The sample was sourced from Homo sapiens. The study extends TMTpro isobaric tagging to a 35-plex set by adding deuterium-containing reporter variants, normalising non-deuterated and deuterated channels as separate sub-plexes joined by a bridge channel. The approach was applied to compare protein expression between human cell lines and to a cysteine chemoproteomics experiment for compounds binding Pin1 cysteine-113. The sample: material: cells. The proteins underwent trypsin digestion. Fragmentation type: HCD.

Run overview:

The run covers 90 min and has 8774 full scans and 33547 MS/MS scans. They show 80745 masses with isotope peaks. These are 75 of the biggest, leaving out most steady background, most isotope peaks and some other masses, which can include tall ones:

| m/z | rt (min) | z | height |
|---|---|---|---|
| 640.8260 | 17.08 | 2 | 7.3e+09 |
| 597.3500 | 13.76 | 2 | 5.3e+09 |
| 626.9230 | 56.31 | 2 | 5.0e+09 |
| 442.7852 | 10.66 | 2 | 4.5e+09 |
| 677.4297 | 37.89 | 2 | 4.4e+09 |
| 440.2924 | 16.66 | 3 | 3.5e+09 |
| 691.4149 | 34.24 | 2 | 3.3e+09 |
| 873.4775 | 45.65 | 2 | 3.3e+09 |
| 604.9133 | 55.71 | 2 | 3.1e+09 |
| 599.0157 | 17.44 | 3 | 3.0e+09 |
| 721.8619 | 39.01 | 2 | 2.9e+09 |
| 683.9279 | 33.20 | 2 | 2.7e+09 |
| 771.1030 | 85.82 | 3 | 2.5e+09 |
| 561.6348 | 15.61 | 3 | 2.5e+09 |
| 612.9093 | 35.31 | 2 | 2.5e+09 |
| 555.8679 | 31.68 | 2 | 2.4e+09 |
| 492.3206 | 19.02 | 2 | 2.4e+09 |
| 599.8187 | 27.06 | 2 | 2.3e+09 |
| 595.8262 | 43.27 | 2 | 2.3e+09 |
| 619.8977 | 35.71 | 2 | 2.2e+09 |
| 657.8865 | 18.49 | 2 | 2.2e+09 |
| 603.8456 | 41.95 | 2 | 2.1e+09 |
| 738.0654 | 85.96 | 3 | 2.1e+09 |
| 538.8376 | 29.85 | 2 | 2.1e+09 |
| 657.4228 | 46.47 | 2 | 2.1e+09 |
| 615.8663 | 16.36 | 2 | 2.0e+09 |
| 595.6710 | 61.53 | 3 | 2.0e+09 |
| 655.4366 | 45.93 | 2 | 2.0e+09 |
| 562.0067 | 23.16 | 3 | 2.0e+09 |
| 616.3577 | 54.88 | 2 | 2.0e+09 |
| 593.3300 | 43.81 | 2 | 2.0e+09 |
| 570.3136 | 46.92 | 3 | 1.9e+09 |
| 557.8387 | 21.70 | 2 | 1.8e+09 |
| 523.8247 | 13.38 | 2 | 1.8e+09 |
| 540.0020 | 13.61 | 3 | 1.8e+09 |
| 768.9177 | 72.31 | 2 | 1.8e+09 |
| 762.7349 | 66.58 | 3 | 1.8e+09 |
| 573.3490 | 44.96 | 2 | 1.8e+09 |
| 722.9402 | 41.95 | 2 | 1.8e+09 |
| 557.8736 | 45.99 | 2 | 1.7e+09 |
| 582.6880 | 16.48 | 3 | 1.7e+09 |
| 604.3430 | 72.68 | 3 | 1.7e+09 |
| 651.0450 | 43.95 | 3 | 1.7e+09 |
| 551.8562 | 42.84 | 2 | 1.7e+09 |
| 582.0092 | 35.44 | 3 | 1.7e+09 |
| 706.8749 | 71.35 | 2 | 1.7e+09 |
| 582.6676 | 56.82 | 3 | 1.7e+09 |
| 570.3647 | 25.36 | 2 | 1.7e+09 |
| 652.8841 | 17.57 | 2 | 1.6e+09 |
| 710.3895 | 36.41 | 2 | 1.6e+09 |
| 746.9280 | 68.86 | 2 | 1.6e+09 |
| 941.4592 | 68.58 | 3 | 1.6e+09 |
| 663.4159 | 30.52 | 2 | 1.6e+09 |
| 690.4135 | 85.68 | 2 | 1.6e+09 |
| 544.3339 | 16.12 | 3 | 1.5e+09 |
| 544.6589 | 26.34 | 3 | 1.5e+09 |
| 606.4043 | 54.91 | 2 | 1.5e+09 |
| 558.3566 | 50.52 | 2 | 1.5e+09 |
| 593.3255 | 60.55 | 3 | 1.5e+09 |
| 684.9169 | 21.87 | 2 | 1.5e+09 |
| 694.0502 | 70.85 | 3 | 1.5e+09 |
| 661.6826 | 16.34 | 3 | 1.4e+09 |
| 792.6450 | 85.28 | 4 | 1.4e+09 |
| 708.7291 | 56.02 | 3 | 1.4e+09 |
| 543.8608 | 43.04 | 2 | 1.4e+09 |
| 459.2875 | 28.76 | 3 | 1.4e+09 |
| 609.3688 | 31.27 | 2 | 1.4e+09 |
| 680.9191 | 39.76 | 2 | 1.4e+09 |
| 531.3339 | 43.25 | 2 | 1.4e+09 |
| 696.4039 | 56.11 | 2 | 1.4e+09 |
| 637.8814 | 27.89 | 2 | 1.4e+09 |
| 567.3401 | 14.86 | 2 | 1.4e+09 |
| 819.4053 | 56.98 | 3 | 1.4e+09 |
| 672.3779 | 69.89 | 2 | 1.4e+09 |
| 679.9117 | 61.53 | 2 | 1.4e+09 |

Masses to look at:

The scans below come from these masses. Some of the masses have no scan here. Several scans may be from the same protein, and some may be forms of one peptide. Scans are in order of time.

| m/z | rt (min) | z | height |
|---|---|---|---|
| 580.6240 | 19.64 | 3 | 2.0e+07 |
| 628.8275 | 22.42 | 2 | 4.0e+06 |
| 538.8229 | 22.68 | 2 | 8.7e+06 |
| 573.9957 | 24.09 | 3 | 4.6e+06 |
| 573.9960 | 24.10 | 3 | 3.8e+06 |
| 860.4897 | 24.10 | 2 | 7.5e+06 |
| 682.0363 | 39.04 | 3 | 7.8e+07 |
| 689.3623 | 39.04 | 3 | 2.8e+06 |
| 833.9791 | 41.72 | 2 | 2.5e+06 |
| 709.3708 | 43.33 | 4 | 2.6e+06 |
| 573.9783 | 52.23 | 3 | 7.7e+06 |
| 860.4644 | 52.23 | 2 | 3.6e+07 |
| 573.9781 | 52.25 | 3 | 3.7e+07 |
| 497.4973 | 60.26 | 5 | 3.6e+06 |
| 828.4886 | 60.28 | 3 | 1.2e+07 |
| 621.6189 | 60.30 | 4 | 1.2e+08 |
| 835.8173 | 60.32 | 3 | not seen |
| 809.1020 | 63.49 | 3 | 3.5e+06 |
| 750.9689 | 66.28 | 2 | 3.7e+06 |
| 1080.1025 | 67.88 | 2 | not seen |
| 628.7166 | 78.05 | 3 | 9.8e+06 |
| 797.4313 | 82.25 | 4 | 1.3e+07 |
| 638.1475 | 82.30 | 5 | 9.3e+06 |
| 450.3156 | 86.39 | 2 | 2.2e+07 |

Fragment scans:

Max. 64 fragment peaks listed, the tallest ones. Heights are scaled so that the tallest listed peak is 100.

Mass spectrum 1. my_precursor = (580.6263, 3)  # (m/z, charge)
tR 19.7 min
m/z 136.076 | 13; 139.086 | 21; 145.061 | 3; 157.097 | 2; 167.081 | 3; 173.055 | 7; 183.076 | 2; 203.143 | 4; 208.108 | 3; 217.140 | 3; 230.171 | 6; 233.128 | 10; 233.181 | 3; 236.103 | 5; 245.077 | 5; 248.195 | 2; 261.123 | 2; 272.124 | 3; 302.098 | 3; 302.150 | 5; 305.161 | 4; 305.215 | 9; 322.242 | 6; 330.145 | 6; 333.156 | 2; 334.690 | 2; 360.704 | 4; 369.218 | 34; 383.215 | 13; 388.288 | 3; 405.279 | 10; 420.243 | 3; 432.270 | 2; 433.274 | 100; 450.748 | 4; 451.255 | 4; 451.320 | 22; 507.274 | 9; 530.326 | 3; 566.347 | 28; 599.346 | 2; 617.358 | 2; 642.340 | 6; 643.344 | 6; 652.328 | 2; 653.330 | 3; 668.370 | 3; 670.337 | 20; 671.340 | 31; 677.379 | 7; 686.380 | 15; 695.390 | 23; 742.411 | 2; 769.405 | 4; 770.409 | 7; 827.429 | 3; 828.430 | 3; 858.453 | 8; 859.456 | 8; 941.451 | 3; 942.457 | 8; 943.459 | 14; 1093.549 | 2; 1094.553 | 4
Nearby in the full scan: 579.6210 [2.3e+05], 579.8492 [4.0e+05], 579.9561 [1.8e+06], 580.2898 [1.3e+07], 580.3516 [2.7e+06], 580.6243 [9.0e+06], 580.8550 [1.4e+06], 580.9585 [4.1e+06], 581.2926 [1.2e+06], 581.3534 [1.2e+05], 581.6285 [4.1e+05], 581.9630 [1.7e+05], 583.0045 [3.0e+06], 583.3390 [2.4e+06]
First choice: no confident match

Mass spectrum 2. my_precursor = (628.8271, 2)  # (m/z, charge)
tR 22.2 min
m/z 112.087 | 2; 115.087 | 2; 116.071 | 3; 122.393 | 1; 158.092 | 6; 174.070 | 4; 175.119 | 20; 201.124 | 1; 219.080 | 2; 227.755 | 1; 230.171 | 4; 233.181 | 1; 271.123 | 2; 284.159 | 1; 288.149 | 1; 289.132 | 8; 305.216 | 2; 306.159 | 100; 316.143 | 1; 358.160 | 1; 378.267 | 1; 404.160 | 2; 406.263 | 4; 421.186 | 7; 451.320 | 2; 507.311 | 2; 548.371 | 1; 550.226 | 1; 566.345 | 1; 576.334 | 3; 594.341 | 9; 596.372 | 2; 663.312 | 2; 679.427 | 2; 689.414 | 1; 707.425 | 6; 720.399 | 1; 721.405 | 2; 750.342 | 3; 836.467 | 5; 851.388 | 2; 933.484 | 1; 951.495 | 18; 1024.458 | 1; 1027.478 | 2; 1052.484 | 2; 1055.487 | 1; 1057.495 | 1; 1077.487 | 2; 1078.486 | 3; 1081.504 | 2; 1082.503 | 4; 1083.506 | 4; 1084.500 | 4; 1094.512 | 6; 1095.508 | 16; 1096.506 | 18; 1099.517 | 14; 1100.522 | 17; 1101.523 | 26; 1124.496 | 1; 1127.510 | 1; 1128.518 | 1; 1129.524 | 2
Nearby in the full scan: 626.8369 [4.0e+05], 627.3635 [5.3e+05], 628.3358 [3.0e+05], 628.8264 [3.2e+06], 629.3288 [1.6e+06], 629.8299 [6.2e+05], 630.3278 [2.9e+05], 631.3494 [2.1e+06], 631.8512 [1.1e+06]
First choice: [TMTpro]-TTSLEDMR [99%]
Protein: C-1-tetrahydrofolate synthase, cytoplasmic (MTHFD1, P11586)
Explained peaks:
y1: 175.119
y2: 306.159
y3: 421.186
y4: 550.226
y5: 663.312
y6: 750.342
y7: 851.388
b1: 406.263
b2: 507.311
b3: 594.341
b4: 707.425
b5: 836.467
b6: 951.495
y1-NH3: 158.092
y2-H2O: 288.149
y2-NH3: 289.132
y3-NH3: 404.160
b3-H2O: 576.334
b4-H2O: 689.414
b6-H2O: 933.484
a1: 378.267
a3: 566.345
a4: 679.427
internal SL: 201.124
internal LED: 358.160
imm. R-NH3: 112.087
cleaved tag: 305.216

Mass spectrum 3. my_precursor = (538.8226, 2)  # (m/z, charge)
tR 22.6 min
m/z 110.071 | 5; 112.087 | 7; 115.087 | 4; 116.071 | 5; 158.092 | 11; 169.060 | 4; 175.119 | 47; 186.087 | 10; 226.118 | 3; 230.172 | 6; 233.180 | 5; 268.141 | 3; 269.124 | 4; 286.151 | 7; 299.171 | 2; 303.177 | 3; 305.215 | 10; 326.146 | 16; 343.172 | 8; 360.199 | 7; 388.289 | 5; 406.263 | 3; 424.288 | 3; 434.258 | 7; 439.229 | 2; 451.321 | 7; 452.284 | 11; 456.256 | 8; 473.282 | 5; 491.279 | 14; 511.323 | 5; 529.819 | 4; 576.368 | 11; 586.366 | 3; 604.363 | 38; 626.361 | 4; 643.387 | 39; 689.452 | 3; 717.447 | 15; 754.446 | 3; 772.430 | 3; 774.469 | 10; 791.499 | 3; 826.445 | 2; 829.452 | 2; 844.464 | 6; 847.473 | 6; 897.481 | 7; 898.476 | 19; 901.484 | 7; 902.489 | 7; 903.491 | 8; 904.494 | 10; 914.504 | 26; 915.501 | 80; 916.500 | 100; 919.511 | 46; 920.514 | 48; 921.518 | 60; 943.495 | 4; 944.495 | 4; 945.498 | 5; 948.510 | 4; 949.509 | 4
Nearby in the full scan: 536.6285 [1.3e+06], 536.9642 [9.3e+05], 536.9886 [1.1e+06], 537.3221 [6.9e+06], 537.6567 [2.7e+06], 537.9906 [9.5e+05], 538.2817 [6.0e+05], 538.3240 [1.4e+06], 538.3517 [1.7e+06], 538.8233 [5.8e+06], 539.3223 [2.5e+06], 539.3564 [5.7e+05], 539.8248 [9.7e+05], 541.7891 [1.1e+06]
First choice: [TMTpro]-EGLLGQR [99%]
Protein: Monofunctional C1-tetrahydrofolate synthase, mitochondrial (MTHFD1L, Q6UB35)
Explained peaks:
y1: 175.119
y2: 303.177
y3: 360.199
y4: 473.282
y5: 586.366
y6: 643.387
b1: 434.258
b2: 491.279
b3: 604.363
b4: 717.447
b5: 774.469
y1-NH3: 158.092
y2-NH3: 286.151
y3-NH3: 343.172
y4-NH3: 456.256
y6-NH3: 626.361
a1: 406.263
a3: 576.368
a4: 689.452
prec-H2O++: 529.819
internal LGQ: 299.171
imm. R-NH3: 112.087
cleaved tag: 305.215

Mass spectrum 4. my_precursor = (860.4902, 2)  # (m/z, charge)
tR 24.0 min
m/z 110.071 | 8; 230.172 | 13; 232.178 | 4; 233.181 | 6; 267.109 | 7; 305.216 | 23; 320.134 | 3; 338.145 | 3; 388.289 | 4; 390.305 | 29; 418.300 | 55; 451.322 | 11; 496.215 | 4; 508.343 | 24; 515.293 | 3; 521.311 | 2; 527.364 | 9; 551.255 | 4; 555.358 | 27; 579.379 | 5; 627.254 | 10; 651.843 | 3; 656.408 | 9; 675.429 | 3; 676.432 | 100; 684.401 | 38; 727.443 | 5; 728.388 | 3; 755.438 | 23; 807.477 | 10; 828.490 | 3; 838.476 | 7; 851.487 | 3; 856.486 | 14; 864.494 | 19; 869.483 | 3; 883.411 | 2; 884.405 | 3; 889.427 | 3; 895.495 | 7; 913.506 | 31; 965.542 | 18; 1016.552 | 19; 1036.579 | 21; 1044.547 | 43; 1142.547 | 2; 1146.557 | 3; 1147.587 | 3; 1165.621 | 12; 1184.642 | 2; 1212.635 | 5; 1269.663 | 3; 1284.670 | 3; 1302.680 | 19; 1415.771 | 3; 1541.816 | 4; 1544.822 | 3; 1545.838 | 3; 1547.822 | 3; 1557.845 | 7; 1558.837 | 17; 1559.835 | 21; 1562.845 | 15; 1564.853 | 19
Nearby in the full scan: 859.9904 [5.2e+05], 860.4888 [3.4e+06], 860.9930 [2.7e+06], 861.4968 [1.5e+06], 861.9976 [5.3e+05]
First choice: [TMTpro]-IHEATGMPAGK[TMTpro] [99%]
Protein: Splicing factor 3A subunit 1 (SF3A1, Q15459)
Explained peaks:
y1: 451.322
y2: 508.343
y3: 579.379
y4: 676.432
y5: 807.477
y6: 864.494
y7: 965.542
y8: 1036.579
y9: 1165.621
y10: 1302.680
y10++: 651.843
b1: 418.300
b2: 555.358
b3: 684.401
b4: 755.438
b5: 856.486
b6: 913.506
b7: 1044.547
b9: 1212.635
b10: 1269.663
y10-H2O: 1284.670
b5-H2O: 838.476
b6-H2O: 895.495
a1: 390.305
a2: 527.364
a3: 656.408
a4: 727.443
a5: 828.490
a7: 1016.552
a9: 1184.642
prec-H2O++: 851.487
internal HE: 267.109
internal HEA-H2O: 320.134
internal HEA: 338.145
imm. H: 110.071
cleaved tag: 305.216

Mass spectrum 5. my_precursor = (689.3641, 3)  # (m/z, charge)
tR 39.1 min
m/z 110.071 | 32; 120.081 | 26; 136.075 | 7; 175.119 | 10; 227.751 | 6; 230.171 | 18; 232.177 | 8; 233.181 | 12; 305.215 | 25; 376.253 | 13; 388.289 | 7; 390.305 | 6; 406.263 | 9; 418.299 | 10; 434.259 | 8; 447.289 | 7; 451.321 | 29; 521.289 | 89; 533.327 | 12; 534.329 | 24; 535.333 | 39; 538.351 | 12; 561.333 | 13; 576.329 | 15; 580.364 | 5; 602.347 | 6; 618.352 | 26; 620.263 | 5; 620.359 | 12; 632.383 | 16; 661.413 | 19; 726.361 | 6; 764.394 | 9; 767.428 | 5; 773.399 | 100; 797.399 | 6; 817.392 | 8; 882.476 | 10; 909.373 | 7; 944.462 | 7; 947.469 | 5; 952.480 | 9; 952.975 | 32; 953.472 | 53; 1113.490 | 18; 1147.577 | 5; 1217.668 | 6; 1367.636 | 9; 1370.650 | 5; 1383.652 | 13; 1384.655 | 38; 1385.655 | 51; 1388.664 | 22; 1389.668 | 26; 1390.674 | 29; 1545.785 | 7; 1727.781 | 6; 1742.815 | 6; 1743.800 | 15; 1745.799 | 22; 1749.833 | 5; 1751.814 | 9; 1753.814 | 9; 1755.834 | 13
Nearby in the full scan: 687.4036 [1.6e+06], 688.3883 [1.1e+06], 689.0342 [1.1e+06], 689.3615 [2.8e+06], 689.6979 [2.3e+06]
First choice: [TMTpro]-TDPSTLTEEEVSK[TMTpro] with a sodium ion in place of a proton (+21.982 Da) (unlocalised) [90%]
Protein: Monofunctional C1-tetrahydrofolate synthase, mitochondrial (MTHFD1L, Q6UB35)
Explained peaks:
y1: 451.321
y2: 538.351
y7: 1147.577
y11: 1545.785
y11++: 773.399
b1: 406.263
b2: 521.289
y11-H2O++: 764.394
cleaved tag: 305.215

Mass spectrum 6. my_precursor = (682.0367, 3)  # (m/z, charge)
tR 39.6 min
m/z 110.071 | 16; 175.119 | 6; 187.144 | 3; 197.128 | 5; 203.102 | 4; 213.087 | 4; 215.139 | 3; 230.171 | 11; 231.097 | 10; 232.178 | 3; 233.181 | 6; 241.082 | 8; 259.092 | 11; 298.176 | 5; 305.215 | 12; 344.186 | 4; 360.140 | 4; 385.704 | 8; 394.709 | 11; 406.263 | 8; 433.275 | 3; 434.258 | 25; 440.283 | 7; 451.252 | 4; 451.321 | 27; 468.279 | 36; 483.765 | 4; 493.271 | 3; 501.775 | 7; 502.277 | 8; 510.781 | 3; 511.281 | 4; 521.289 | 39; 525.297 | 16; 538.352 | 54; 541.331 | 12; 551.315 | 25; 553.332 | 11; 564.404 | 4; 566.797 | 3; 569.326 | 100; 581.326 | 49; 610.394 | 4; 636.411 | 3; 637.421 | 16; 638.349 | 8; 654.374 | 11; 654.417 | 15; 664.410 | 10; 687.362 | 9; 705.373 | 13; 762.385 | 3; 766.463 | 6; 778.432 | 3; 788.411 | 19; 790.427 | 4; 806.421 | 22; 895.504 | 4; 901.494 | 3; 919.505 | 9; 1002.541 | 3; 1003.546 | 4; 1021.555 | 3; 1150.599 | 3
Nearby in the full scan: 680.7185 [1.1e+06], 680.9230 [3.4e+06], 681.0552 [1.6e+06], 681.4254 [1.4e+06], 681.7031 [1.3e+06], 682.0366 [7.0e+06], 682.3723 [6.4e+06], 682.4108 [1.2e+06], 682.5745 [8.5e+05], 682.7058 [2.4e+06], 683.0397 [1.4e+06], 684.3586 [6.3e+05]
Against scan 5, the neutral mass is about 21.98 Da lighter. Shared peaks include that scan's b1, b2, y1 and y2.
First choice: [TMTpro]-TDPSTLTEEEVSK[TMTpro] [99%]
Protein: Monofunctional C1-tetrahydrofolate synthase, mitochondrial (MTHFD1L, Q6UB35)
Explained peaks:
y1: 451.321
y2: 538.352
y3: 637.421
y4: 766.463
y5: 895.504
b1: 406.263
b2: 521.289
b4: 705.373
b5: 806.421
b6: 919.505
b4-H2O: 687.362
b5-H2O: 788.411
b6-H2O: 901.494
b7-H2O: 1002.541
a5: 778.432
internal TEE: 360.140
cleaved tag: 305.215
b7-H2O M+1: 1003.546

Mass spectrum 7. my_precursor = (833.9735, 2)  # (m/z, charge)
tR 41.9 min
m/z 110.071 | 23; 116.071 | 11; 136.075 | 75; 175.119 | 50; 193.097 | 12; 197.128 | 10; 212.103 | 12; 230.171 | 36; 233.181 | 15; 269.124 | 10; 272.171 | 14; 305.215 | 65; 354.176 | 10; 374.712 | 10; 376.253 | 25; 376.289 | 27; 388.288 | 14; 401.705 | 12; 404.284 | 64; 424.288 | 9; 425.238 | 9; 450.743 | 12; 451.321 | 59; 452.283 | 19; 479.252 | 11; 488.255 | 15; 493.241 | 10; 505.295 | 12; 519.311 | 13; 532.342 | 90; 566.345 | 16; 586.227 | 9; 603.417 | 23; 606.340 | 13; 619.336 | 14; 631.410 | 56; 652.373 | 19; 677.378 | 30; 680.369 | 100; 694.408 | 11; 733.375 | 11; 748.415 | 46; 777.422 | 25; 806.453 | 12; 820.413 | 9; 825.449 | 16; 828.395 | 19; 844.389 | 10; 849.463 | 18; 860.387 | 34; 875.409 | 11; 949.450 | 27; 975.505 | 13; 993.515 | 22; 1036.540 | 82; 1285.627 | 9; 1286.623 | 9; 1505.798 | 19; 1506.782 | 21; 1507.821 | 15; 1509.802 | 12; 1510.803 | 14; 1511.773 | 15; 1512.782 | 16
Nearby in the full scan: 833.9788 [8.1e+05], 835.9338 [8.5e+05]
First choice: [TMTpro]-VQVPNMQDK[TMTpro] [99%]
Protein: Splicing factor 3A subunit 1 (SF3A1, Q15459)
Explained peaks:
y1: 451.321
y2: 566.345
y3: 694.408
y4: 825.449
y6: 1036.540
b1: 404.284
b2: 532.342
b3: 631.410
y3-NH3: 677.378
a1: 376.289
a3: 603.417
internal PNMQD: 586.227
cleaved tag: 305.215

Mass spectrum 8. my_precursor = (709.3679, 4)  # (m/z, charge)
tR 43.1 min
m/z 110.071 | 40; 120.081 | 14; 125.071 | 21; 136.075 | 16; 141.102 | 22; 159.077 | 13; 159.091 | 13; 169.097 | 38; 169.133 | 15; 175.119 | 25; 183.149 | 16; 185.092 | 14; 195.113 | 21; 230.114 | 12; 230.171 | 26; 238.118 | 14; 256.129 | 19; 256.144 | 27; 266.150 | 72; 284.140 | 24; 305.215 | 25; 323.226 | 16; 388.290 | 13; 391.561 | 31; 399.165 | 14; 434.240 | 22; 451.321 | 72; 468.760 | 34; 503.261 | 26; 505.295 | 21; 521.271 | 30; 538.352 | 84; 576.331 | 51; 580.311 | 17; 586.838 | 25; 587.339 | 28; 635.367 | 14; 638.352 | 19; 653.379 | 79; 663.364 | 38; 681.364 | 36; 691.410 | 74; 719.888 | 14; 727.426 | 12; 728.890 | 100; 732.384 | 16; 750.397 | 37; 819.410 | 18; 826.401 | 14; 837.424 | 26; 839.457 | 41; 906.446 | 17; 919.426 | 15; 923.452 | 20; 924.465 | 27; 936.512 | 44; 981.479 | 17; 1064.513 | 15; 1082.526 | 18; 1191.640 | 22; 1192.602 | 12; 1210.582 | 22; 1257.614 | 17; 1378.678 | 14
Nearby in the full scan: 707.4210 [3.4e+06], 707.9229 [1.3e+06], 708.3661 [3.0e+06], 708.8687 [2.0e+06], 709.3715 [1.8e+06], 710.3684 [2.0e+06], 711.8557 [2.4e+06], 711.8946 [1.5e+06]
First choice: [TMTpro]-EAASSSSGTQPAPPAPASPWDSK[TMTpro] [99%]
Protein: Splicing factor, arginine/serine-rich 19 (SCAF1, Q9H7N4)
Explained peaks:
y1: 451.321
y2: 538.352
y3: 653.379
y4: 839.457
y5: 936.512
y5++: 468.760
y8: 1191.640
y11++: 728.890
b2: 505.295
b3: 576.331
b4: 663.364
b5: 750.397
b6: 837.424
b7: 924.465
b8: 981.479
b9: 1082.526
b10: 1210.582
b12: 1378.678
y3-H2O: 635.367
y11-H2O++: 719.888
b5-H2O: 732.384
b6-H2O: 819.410
b7-H2O: 906.446
b9-H2O: 1064.513
internal PA-CO: 141.102
internal AS: 159.077
internal PA: 169.097
internal SP: 185.092
internal PP: 195.113
internal TQ: 230.114
internal PAS-H2O: 238.118
internal PAS: 256.129
internal PW-CO: 256.144
internal PAP: 266.150
internal PW: 284.140
internal PWD: 399.165
internal PAPPA: 434.240
internal PPAPAS: 521.271
imm. W: 159.091
cleaved tag: 305.215

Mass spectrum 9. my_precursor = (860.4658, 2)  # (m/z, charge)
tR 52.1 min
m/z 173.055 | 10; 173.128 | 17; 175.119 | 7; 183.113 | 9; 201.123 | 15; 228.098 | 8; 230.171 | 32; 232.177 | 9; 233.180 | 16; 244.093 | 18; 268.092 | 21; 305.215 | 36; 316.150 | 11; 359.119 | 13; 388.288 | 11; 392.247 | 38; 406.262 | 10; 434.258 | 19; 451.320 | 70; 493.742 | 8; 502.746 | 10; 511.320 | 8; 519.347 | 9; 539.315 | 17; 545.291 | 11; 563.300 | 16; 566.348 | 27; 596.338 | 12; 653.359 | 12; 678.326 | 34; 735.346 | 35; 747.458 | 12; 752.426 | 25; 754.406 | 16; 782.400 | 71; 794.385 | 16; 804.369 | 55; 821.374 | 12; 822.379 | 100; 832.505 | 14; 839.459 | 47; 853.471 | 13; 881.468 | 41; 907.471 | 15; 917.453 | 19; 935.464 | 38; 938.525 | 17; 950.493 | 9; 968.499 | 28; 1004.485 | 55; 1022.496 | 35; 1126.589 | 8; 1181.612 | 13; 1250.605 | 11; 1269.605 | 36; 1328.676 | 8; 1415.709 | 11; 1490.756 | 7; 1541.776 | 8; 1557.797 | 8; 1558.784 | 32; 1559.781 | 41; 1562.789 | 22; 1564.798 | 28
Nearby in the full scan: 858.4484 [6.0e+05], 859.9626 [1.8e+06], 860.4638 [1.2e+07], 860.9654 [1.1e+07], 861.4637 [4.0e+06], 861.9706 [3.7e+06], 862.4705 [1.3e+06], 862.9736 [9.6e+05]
First choice: [TMTpro]-SFGGEVSWDK[TMTpro] [99%]
Protein: Pescadillo homolog (PES1, O00541)
Explained peaks:
y1: 451.320
y2: 566.348
y3: 752.426
y4: 839.459
y5: 938.525
y8: 1181.612
y9: 1328.676
b1: 392.247
b2: 539.315
b3: 596.338
b4: 653.359
b5: 782.400
b6: 881.468
b7: 968.499
b9: 1269.605
b7-H2O: 950.493
a2: 511.320
a5: 754.406
a6: 853.471
internal GGE: 244.093
internal EVS: 316.150
cleaved tag: 305.215

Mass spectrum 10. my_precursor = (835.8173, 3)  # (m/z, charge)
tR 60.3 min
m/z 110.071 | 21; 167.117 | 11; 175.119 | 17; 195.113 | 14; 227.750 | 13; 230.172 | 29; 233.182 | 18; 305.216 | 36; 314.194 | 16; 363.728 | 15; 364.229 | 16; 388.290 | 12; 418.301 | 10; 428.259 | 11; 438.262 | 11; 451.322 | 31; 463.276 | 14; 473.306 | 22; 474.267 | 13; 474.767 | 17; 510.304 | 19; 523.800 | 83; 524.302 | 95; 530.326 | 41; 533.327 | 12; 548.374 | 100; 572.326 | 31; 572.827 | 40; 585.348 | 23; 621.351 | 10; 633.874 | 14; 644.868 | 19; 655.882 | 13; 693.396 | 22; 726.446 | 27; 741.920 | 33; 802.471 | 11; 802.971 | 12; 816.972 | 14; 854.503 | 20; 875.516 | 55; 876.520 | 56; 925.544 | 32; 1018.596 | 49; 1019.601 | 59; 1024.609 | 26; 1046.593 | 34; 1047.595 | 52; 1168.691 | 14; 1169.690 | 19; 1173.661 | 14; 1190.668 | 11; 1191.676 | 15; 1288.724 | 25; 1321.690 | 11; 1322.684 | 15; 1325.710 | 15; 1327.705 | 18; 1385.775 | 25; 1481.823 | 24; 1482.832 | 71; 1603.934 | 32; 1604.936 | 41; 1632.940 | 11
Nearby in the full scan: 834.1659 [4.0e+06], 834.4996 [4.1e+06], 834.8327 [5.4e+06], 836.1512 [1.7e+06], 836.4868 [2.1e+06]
First choice: not identified

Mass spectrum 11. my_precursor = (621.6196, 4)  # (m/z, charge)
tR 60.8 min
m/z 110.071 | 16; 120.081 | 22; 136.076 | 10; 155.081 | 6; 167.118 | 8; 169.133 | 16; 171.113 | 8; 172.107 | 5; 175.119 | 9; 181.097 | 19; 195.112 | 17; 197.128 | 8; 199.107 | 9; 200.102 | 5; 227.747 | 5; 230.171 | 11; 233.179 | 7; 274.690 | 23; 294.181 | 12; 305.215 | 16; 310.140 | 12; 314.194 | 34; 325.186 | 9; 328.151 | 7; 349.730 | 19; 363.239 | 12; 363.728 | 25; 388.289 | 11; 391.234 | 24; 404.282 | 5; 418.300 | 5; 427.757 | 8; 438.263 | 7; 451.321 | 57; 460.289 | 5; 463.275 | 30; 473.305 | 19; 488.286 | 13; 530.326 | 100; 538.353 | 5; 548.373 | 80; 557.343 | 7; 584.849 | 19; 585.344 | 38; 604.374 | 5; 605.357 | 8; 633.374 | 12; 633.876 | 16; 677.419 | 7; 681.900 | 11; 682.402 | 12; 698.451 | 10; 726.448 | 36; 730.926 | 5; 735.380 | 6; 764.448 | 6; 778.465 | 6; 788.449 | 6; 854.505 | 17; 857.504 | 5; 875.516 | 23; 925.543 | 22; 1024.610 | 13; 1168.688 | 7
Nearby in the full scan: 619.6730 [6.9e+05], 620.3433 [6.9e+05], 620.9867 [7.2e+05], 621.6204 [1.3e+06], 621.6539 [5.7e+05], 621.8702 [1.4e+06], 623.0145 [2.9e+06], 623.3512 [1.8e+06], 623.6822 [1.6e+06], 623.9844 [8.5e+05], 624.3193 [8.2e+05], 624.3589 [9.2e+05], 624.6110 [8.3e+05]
First choice: [TMTpro]-PAGPVQAVPPPPPVPTEPK[TMTpro] [99%]
Protein: Splicing factor 3A subunit 1 (SF3A1, Q15459)
Explained peaks:
y1: 451.321
y2: 548.373
y2++: 274.690
y3: 677.419
y4: 778.465
y5: 875.516
y5++: 438.263
y8: 1168.688
y8++: 584.849
y9++: 633.374
y10++: 681.900
b2: 473.305
b3: 530.326
b5: 726.448
b6: 854.505
b7: 925.543
b8: 1024.610
y5-H2O: 857.504
a5: 698.451
internal GP: 155.081
internal PP-CO: 167.118
internal PV-CO: 169.133
internal AV: 171.113
internal QA-CO: 172.107
internal PT-H2O: 181.097
internal PP: 195.112
internal PV: 197.128
internal PT: 199.107
internal QA: 200.102
internal VPP: 294.181
internal PTE-H2O: 310.140
internal PVQ: 325.186
internal PTE: 328.151
internal VPPP: 391.234
internal PPPPV: 488.286
internal PPPPPV: 585.344
cleaved tag: 305.215
y9++ M+1: 633.876
y10++ M+1: 682.402

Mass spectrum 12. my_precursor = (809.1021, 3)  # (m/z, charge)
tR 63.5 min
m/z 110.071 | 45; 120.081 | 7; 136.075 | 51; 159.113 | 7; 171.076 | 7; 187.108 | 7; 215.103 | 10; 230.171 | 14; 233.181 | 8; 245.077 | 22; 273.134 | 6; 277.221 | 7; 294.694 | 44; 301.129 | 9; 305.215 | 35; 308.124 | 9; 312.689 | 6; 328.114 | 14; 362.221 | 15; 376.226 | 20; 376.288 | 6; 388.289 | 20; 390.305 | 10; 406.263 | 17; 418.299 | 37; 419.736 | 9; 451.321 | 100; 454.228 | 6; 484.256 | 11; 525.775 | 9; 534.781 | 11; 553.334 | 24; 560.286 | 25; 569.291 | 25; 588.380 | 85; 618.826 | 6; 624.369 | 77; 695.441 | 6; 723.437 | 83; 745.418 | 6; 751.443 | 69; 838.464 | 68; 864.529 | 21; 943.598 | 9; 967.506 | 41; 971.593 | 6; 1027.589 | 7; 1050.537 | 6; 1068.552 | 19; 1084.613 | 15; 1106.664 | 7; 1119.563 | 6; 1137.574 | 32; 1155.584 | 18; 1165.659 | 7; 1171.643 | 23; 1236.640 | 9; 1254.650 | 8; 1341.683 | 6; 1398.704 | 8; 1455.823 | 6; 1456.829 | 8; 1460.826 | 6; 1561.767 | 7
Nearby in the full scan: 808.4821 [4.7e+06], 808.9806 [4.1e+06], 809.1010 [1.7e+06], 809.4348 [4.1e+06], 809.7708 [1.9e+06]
First choice: [TMTpro]-TFAVDETSVSGYIYHK[TMTpro] [99%]
Protein: Regulator of nonsense transcripts 1 (UPF1, Q92900)
Explained peaks:
y1: 451.321
y2: 588.380
y2++: 294.694
y3: 751.443
y3++: 376.226
y4: 864.529
y5: 1027.589
y6: 1084.613
y7: 1171.643
b1: 406.263
b2: 553.334
b3: 624.369
b4: 723.437
b5: 838.464
b6: 967.506
b7: 1068.552
b8: 1155.584
b9: 1254.650
b10: 1341.683
b11: 1398.704
b12: 1561.767
b7-H2O: 1050.537
b8-H2O: 1137.574
b9-H2O: 1236.640
a4: 695.441
internal SV-CO: 159.113
internal SV: 187.108
internal VD: 215.103
internal DE: 245.077
internal YH-CO: 273.134
internal YH: 301.129
internal SGY: 308.124
imm. H: 110.071
imm. F: 120.081
imm. Y: 136.075
cleaved tag: 305.215

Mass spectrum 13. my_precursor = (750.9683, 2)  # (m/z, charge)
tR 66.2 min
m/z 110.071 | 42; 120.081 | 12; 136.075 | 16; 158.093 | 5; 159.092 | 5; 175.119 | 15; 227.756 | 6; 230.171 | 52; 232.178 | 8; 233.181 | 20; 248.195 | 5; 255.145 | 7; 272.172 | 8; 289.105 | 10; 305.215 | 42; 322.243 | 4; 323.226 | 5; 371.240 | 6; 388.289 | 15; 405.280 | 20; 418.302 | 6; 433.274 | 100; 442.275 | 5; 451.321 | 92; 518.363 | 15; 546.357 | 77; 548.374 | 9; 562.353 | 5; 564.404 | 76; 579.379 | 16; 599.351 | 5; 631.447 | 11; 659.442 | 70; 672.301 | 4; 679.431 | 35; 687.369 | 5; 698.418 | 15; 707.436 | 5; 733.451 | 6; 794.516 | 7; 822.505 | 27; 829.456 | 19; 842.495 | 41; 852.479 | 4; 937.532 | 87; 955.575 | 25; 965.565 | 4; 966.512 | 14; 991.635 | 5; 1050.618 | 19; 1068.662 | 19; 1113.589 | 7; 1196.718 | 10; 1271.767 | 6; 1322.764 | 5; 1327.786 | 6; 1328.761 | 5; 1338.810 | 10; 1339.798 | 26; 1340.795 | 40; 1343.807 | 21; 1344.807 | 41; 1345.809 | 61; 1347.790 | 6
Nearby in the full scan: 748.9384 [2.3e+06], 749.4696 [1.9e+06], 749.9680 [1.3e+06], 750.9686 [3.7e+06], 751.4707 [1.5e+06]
First choice: [TMTpro]-QLLYDLK[TMTpro] [99%]
Protein: C-1-tetrahydrofolate synthase, cytoplasmic (MTHFD1, P11586)
Explained peaks:
y1: 451.321
y2: 564.404
y3: 679.431
y4: 842.495
y5: 955.575
y6: 1068.662
b1: 433.274
b2: 546.357
b3: 659.442
b4: 822.505
b5: 937.532
b6: 1050.618
a1: 405.280
a2: 518.363
a3: 631.447
a4: 794.516
imm. Y: 136.075
cleaved tag: 305.215

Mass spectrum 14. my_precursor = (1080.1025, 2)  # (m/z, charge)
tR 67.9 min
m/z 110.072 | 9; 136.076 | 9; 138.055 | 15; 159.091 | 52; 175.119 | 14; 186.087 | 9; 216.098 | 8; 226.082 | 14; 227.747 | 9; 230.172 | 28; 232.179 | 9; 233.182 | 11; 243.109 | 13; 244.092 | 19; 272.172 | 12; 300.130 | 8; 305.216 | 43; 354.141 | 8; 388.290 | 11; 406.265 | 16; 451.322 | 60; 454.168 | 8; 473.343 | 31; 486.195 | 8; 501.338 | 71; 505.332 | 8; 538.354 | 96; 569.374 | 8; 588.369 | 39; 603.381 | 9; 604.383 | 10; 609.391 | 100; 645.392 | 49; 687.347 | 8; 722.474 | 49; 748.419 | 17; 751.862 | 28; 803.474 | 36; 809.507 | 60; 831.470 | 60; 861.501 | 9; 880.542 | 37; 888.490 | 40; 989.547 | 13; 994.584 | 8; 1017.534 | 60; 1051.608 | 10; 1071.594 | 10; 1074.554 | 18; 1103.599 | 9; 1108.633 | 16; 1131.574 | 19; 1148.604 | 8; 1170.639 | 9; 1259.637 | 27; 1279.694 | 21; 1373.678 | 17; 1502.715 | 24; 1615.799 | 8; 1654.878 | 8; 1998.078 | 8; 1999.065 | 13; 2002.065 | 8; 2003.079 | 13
First choice: [TMTpro]-TVNELQNLSSAEVVVPR [90%]
Protein: Insulin-like growth factor 2 mRNA-binding protein 3 (IGF2BP3, O00425)
Explained peaks:
y1: 175.119
y2: 272.172
y5: 569.374
y11: 1170.639
y15: 1654.878
b1: 406.265
b2: 505.332
b4: 748.419
b5: 861.501
b6: 989.547
b7: 1103.599
prec-NH3++: 1071.594
cleaved tag: 305.216

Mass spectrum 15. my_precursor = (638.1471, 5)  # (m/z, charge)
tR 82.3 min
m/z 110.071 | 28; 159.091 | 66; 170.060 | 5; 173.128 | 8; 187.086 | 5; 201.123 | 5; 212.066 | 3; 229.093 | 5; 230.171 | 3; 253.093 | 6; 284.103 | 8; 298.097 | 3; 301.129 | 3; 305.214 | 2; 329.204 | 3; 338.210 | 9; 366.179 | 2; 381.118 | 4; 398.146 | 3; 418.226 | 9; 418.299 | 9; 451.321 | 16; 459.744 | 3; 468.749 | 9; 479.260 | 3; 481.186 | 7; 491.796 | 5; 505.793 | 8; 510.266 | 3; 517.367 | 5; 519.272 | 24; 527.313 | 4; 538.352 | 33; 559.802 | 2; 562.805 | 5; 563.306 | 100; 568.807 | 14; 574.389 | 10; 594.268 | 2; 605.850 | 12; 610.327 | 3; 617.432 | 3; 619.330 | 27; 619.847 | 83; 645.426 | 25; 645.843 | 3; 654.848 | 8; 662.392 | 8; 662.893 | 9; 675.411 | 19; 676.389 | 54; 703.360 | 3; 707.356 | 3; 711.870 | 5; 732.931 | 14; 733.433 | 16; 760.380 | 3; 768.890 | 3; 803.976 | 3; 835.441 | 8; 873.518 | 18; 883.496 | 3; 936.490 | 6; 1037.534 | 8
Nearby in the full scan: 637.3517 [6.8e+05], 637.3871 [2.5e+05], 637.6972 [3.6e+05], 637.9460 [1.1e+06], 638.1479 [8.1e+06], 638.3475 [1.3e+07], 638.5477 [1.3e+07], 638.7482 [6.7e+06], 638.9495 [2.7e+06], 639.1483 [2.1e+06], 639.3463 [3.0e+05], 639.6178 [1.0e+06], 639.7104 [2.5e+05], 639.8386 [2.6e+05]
First choice: [TMTpro]-IVGAPMHDLLLWNNATVTTC[Carbamidomethyl]HSK[TMTpro] [99%]
Protein: C-1-tetrahydrofolate synthase, cytoplasmic (MTHFD1, P11586)
Explained peaks:
y1: 451.321
y2: 538.352
y3: 675.411
y3++: 338.210
y4: 835.441
y4++: 418.226
y5: 936.490
y5++: 468.749
y6: 1037.534
y6++: 519.272
y7++: 568.807
y8++: 619.330
y9++: 654.848
y10++: 711.870
y11++: 768.890
b1: 418.299
b2: 517.367
b3: 574.389
b4: 645.426
b6: 873.518
b7++: 505.793
b8++: 563.306
b9++: 619.847
b10++: 676.389
b11++: 732.931
y3-H2O++: 329.204
y5-H2O++: 459.744
y6-H2O++: 510.266
y7-H2O++: 559.802
y8-H2O++: 610.327
y9-H2O++: 645.843
y10-NH3++: 703.360
y11-NH3++: 760.380
a4: 617.432
internal TV-CO: 173.128
internal TV: 201.123
internal NN: 229.093
internal HD: 253.093
internal C[Carbamidomethyl]H: 298.097
internal WN: 301.129
internal HDL: 366.179
internal HDLL: 479.260
internal PMHD: 481.186
internal PMHDL: 594.268
internal PMHDLL: 707.356
imm. H: 110.071
imm. W: 159.091
cleaved tag: 305.214
b11++ M+1: 733.433

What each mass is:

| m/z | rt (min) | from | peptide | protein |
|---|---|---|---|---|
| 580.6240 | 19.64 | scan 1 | not assigned | - |
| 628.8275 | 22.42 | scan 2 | [TMTpro]-TTSLEDMR | MTHFD1 |
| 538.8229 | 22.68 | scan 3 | [TMTpro]-EGLLGQR | MTHFD1L |
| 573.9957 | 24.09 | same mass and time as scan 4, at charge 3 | [TMTpro]-IHEATGMPAGK[TMTpro] | SF3A1 |
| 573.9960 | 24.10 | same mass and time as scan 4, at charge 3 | [TMTpro]-IHEATGMPAGK[TMTpro] | SF3A1 |
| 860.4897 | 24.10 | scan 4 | [TMTpro]-IHEATGMPAGK[TMTpro] | SF3A1 |
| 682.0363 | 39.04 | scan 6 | [TMTpro]-TDPSTLTEEEVSK[TMTpro] | MTHFD1L |
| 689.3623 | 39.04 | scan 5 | [TMTpro]-TDPSTLTEEEVSK[TMTpro] and a sodium ion in place of a proton (+21.982 Da), position not fixed by the fragments | MTHFD1L |
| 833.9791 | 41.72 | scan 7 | [TMTpro]-VQVPNMQDK[TMTpro] | SF3A1 |
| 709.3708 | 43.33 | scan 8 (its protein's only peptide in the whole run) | [TMTpro]-EAASSSSGTQPAPPAPASPWDSK[TMTpro] | SCAF1 (rests on one peptide) |
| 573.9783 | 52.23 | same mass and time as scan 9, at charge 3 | [TMTpro]-SFGGEVSWDK[TMTpro] | PES1 |
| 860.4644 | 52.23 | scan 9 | [TMTpro]-SFGGEVSWDK[TMTpro] | PES1 |
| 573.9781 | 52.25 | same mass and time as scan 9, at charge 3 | [TMTpro]-SFGGEVSWDK[TMTpro] | PES1 |
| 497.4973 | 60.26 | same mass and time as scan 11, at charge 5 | [TMTpro]-PAGPVQAVPPPPPVPTEPK[TMTpro] | SF3A1 |
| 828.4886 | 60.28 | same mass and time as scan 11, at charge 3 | [TMTpro]-PAGPVQAVPPPPPVPTEPK[TMTpro] | SF3A1 |
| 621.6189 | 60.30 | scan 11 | [TMTpro]-PAGPVQAVPPPPPVPTEPK[TMTpro] | SF3A1 |
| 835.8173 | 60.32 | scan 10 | not assigned | - |
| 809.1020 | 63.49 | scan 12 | [TMTpro]-TFAVDETSVSGYIYHK[TMTpro] | UPF1 |
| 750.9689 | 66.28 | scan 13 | [TMTpro]-QLLYDLK[TMTpro] | MTHFD1 |
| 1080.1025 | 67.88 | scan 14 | [TMTpro]-TVNELQNLSSAEVVVPR | IGF2BP3 |
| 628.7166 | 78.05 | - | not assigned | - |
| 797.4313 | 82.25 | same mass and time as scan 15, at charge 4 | [TMTpro]-IVGAPMHDLLLWNNATVTTC[Carbamidomethyl]HSK[TMTpro] | MTHFD1 |
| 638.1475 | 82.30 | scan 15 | [TMTpro]-IVGAPMHDLLLWNNATVTTC[Carbamidomethyl]HSK[TMTpro] | MTHFD1 |
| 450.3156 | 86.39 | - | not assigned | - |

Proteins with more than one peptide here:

- Scans 2, 13 and 15: 3 peptides of C-1-tetrahydrofolate synthase, cytoplasmic (MTHFD1, P11586). These scans cover residues 176-198, 576-583 and 813-819 of its 935 residues.
- Scans 3, 5 and 6: 2 peptides of Monofunctional C1-tetrahydrofolate synthase, mitochondrial (MTHFD1L, Q6UB35). These scans cover residues 44-50 and 548-560 of its 978 residues.
- Scans 4, 7 and 11: 3 peptides of Splicing factor 3A subunit 1 (SF3A1, Q15459). These scans cover residues 2-20, 709-717 and 744-754 of its 793 residues.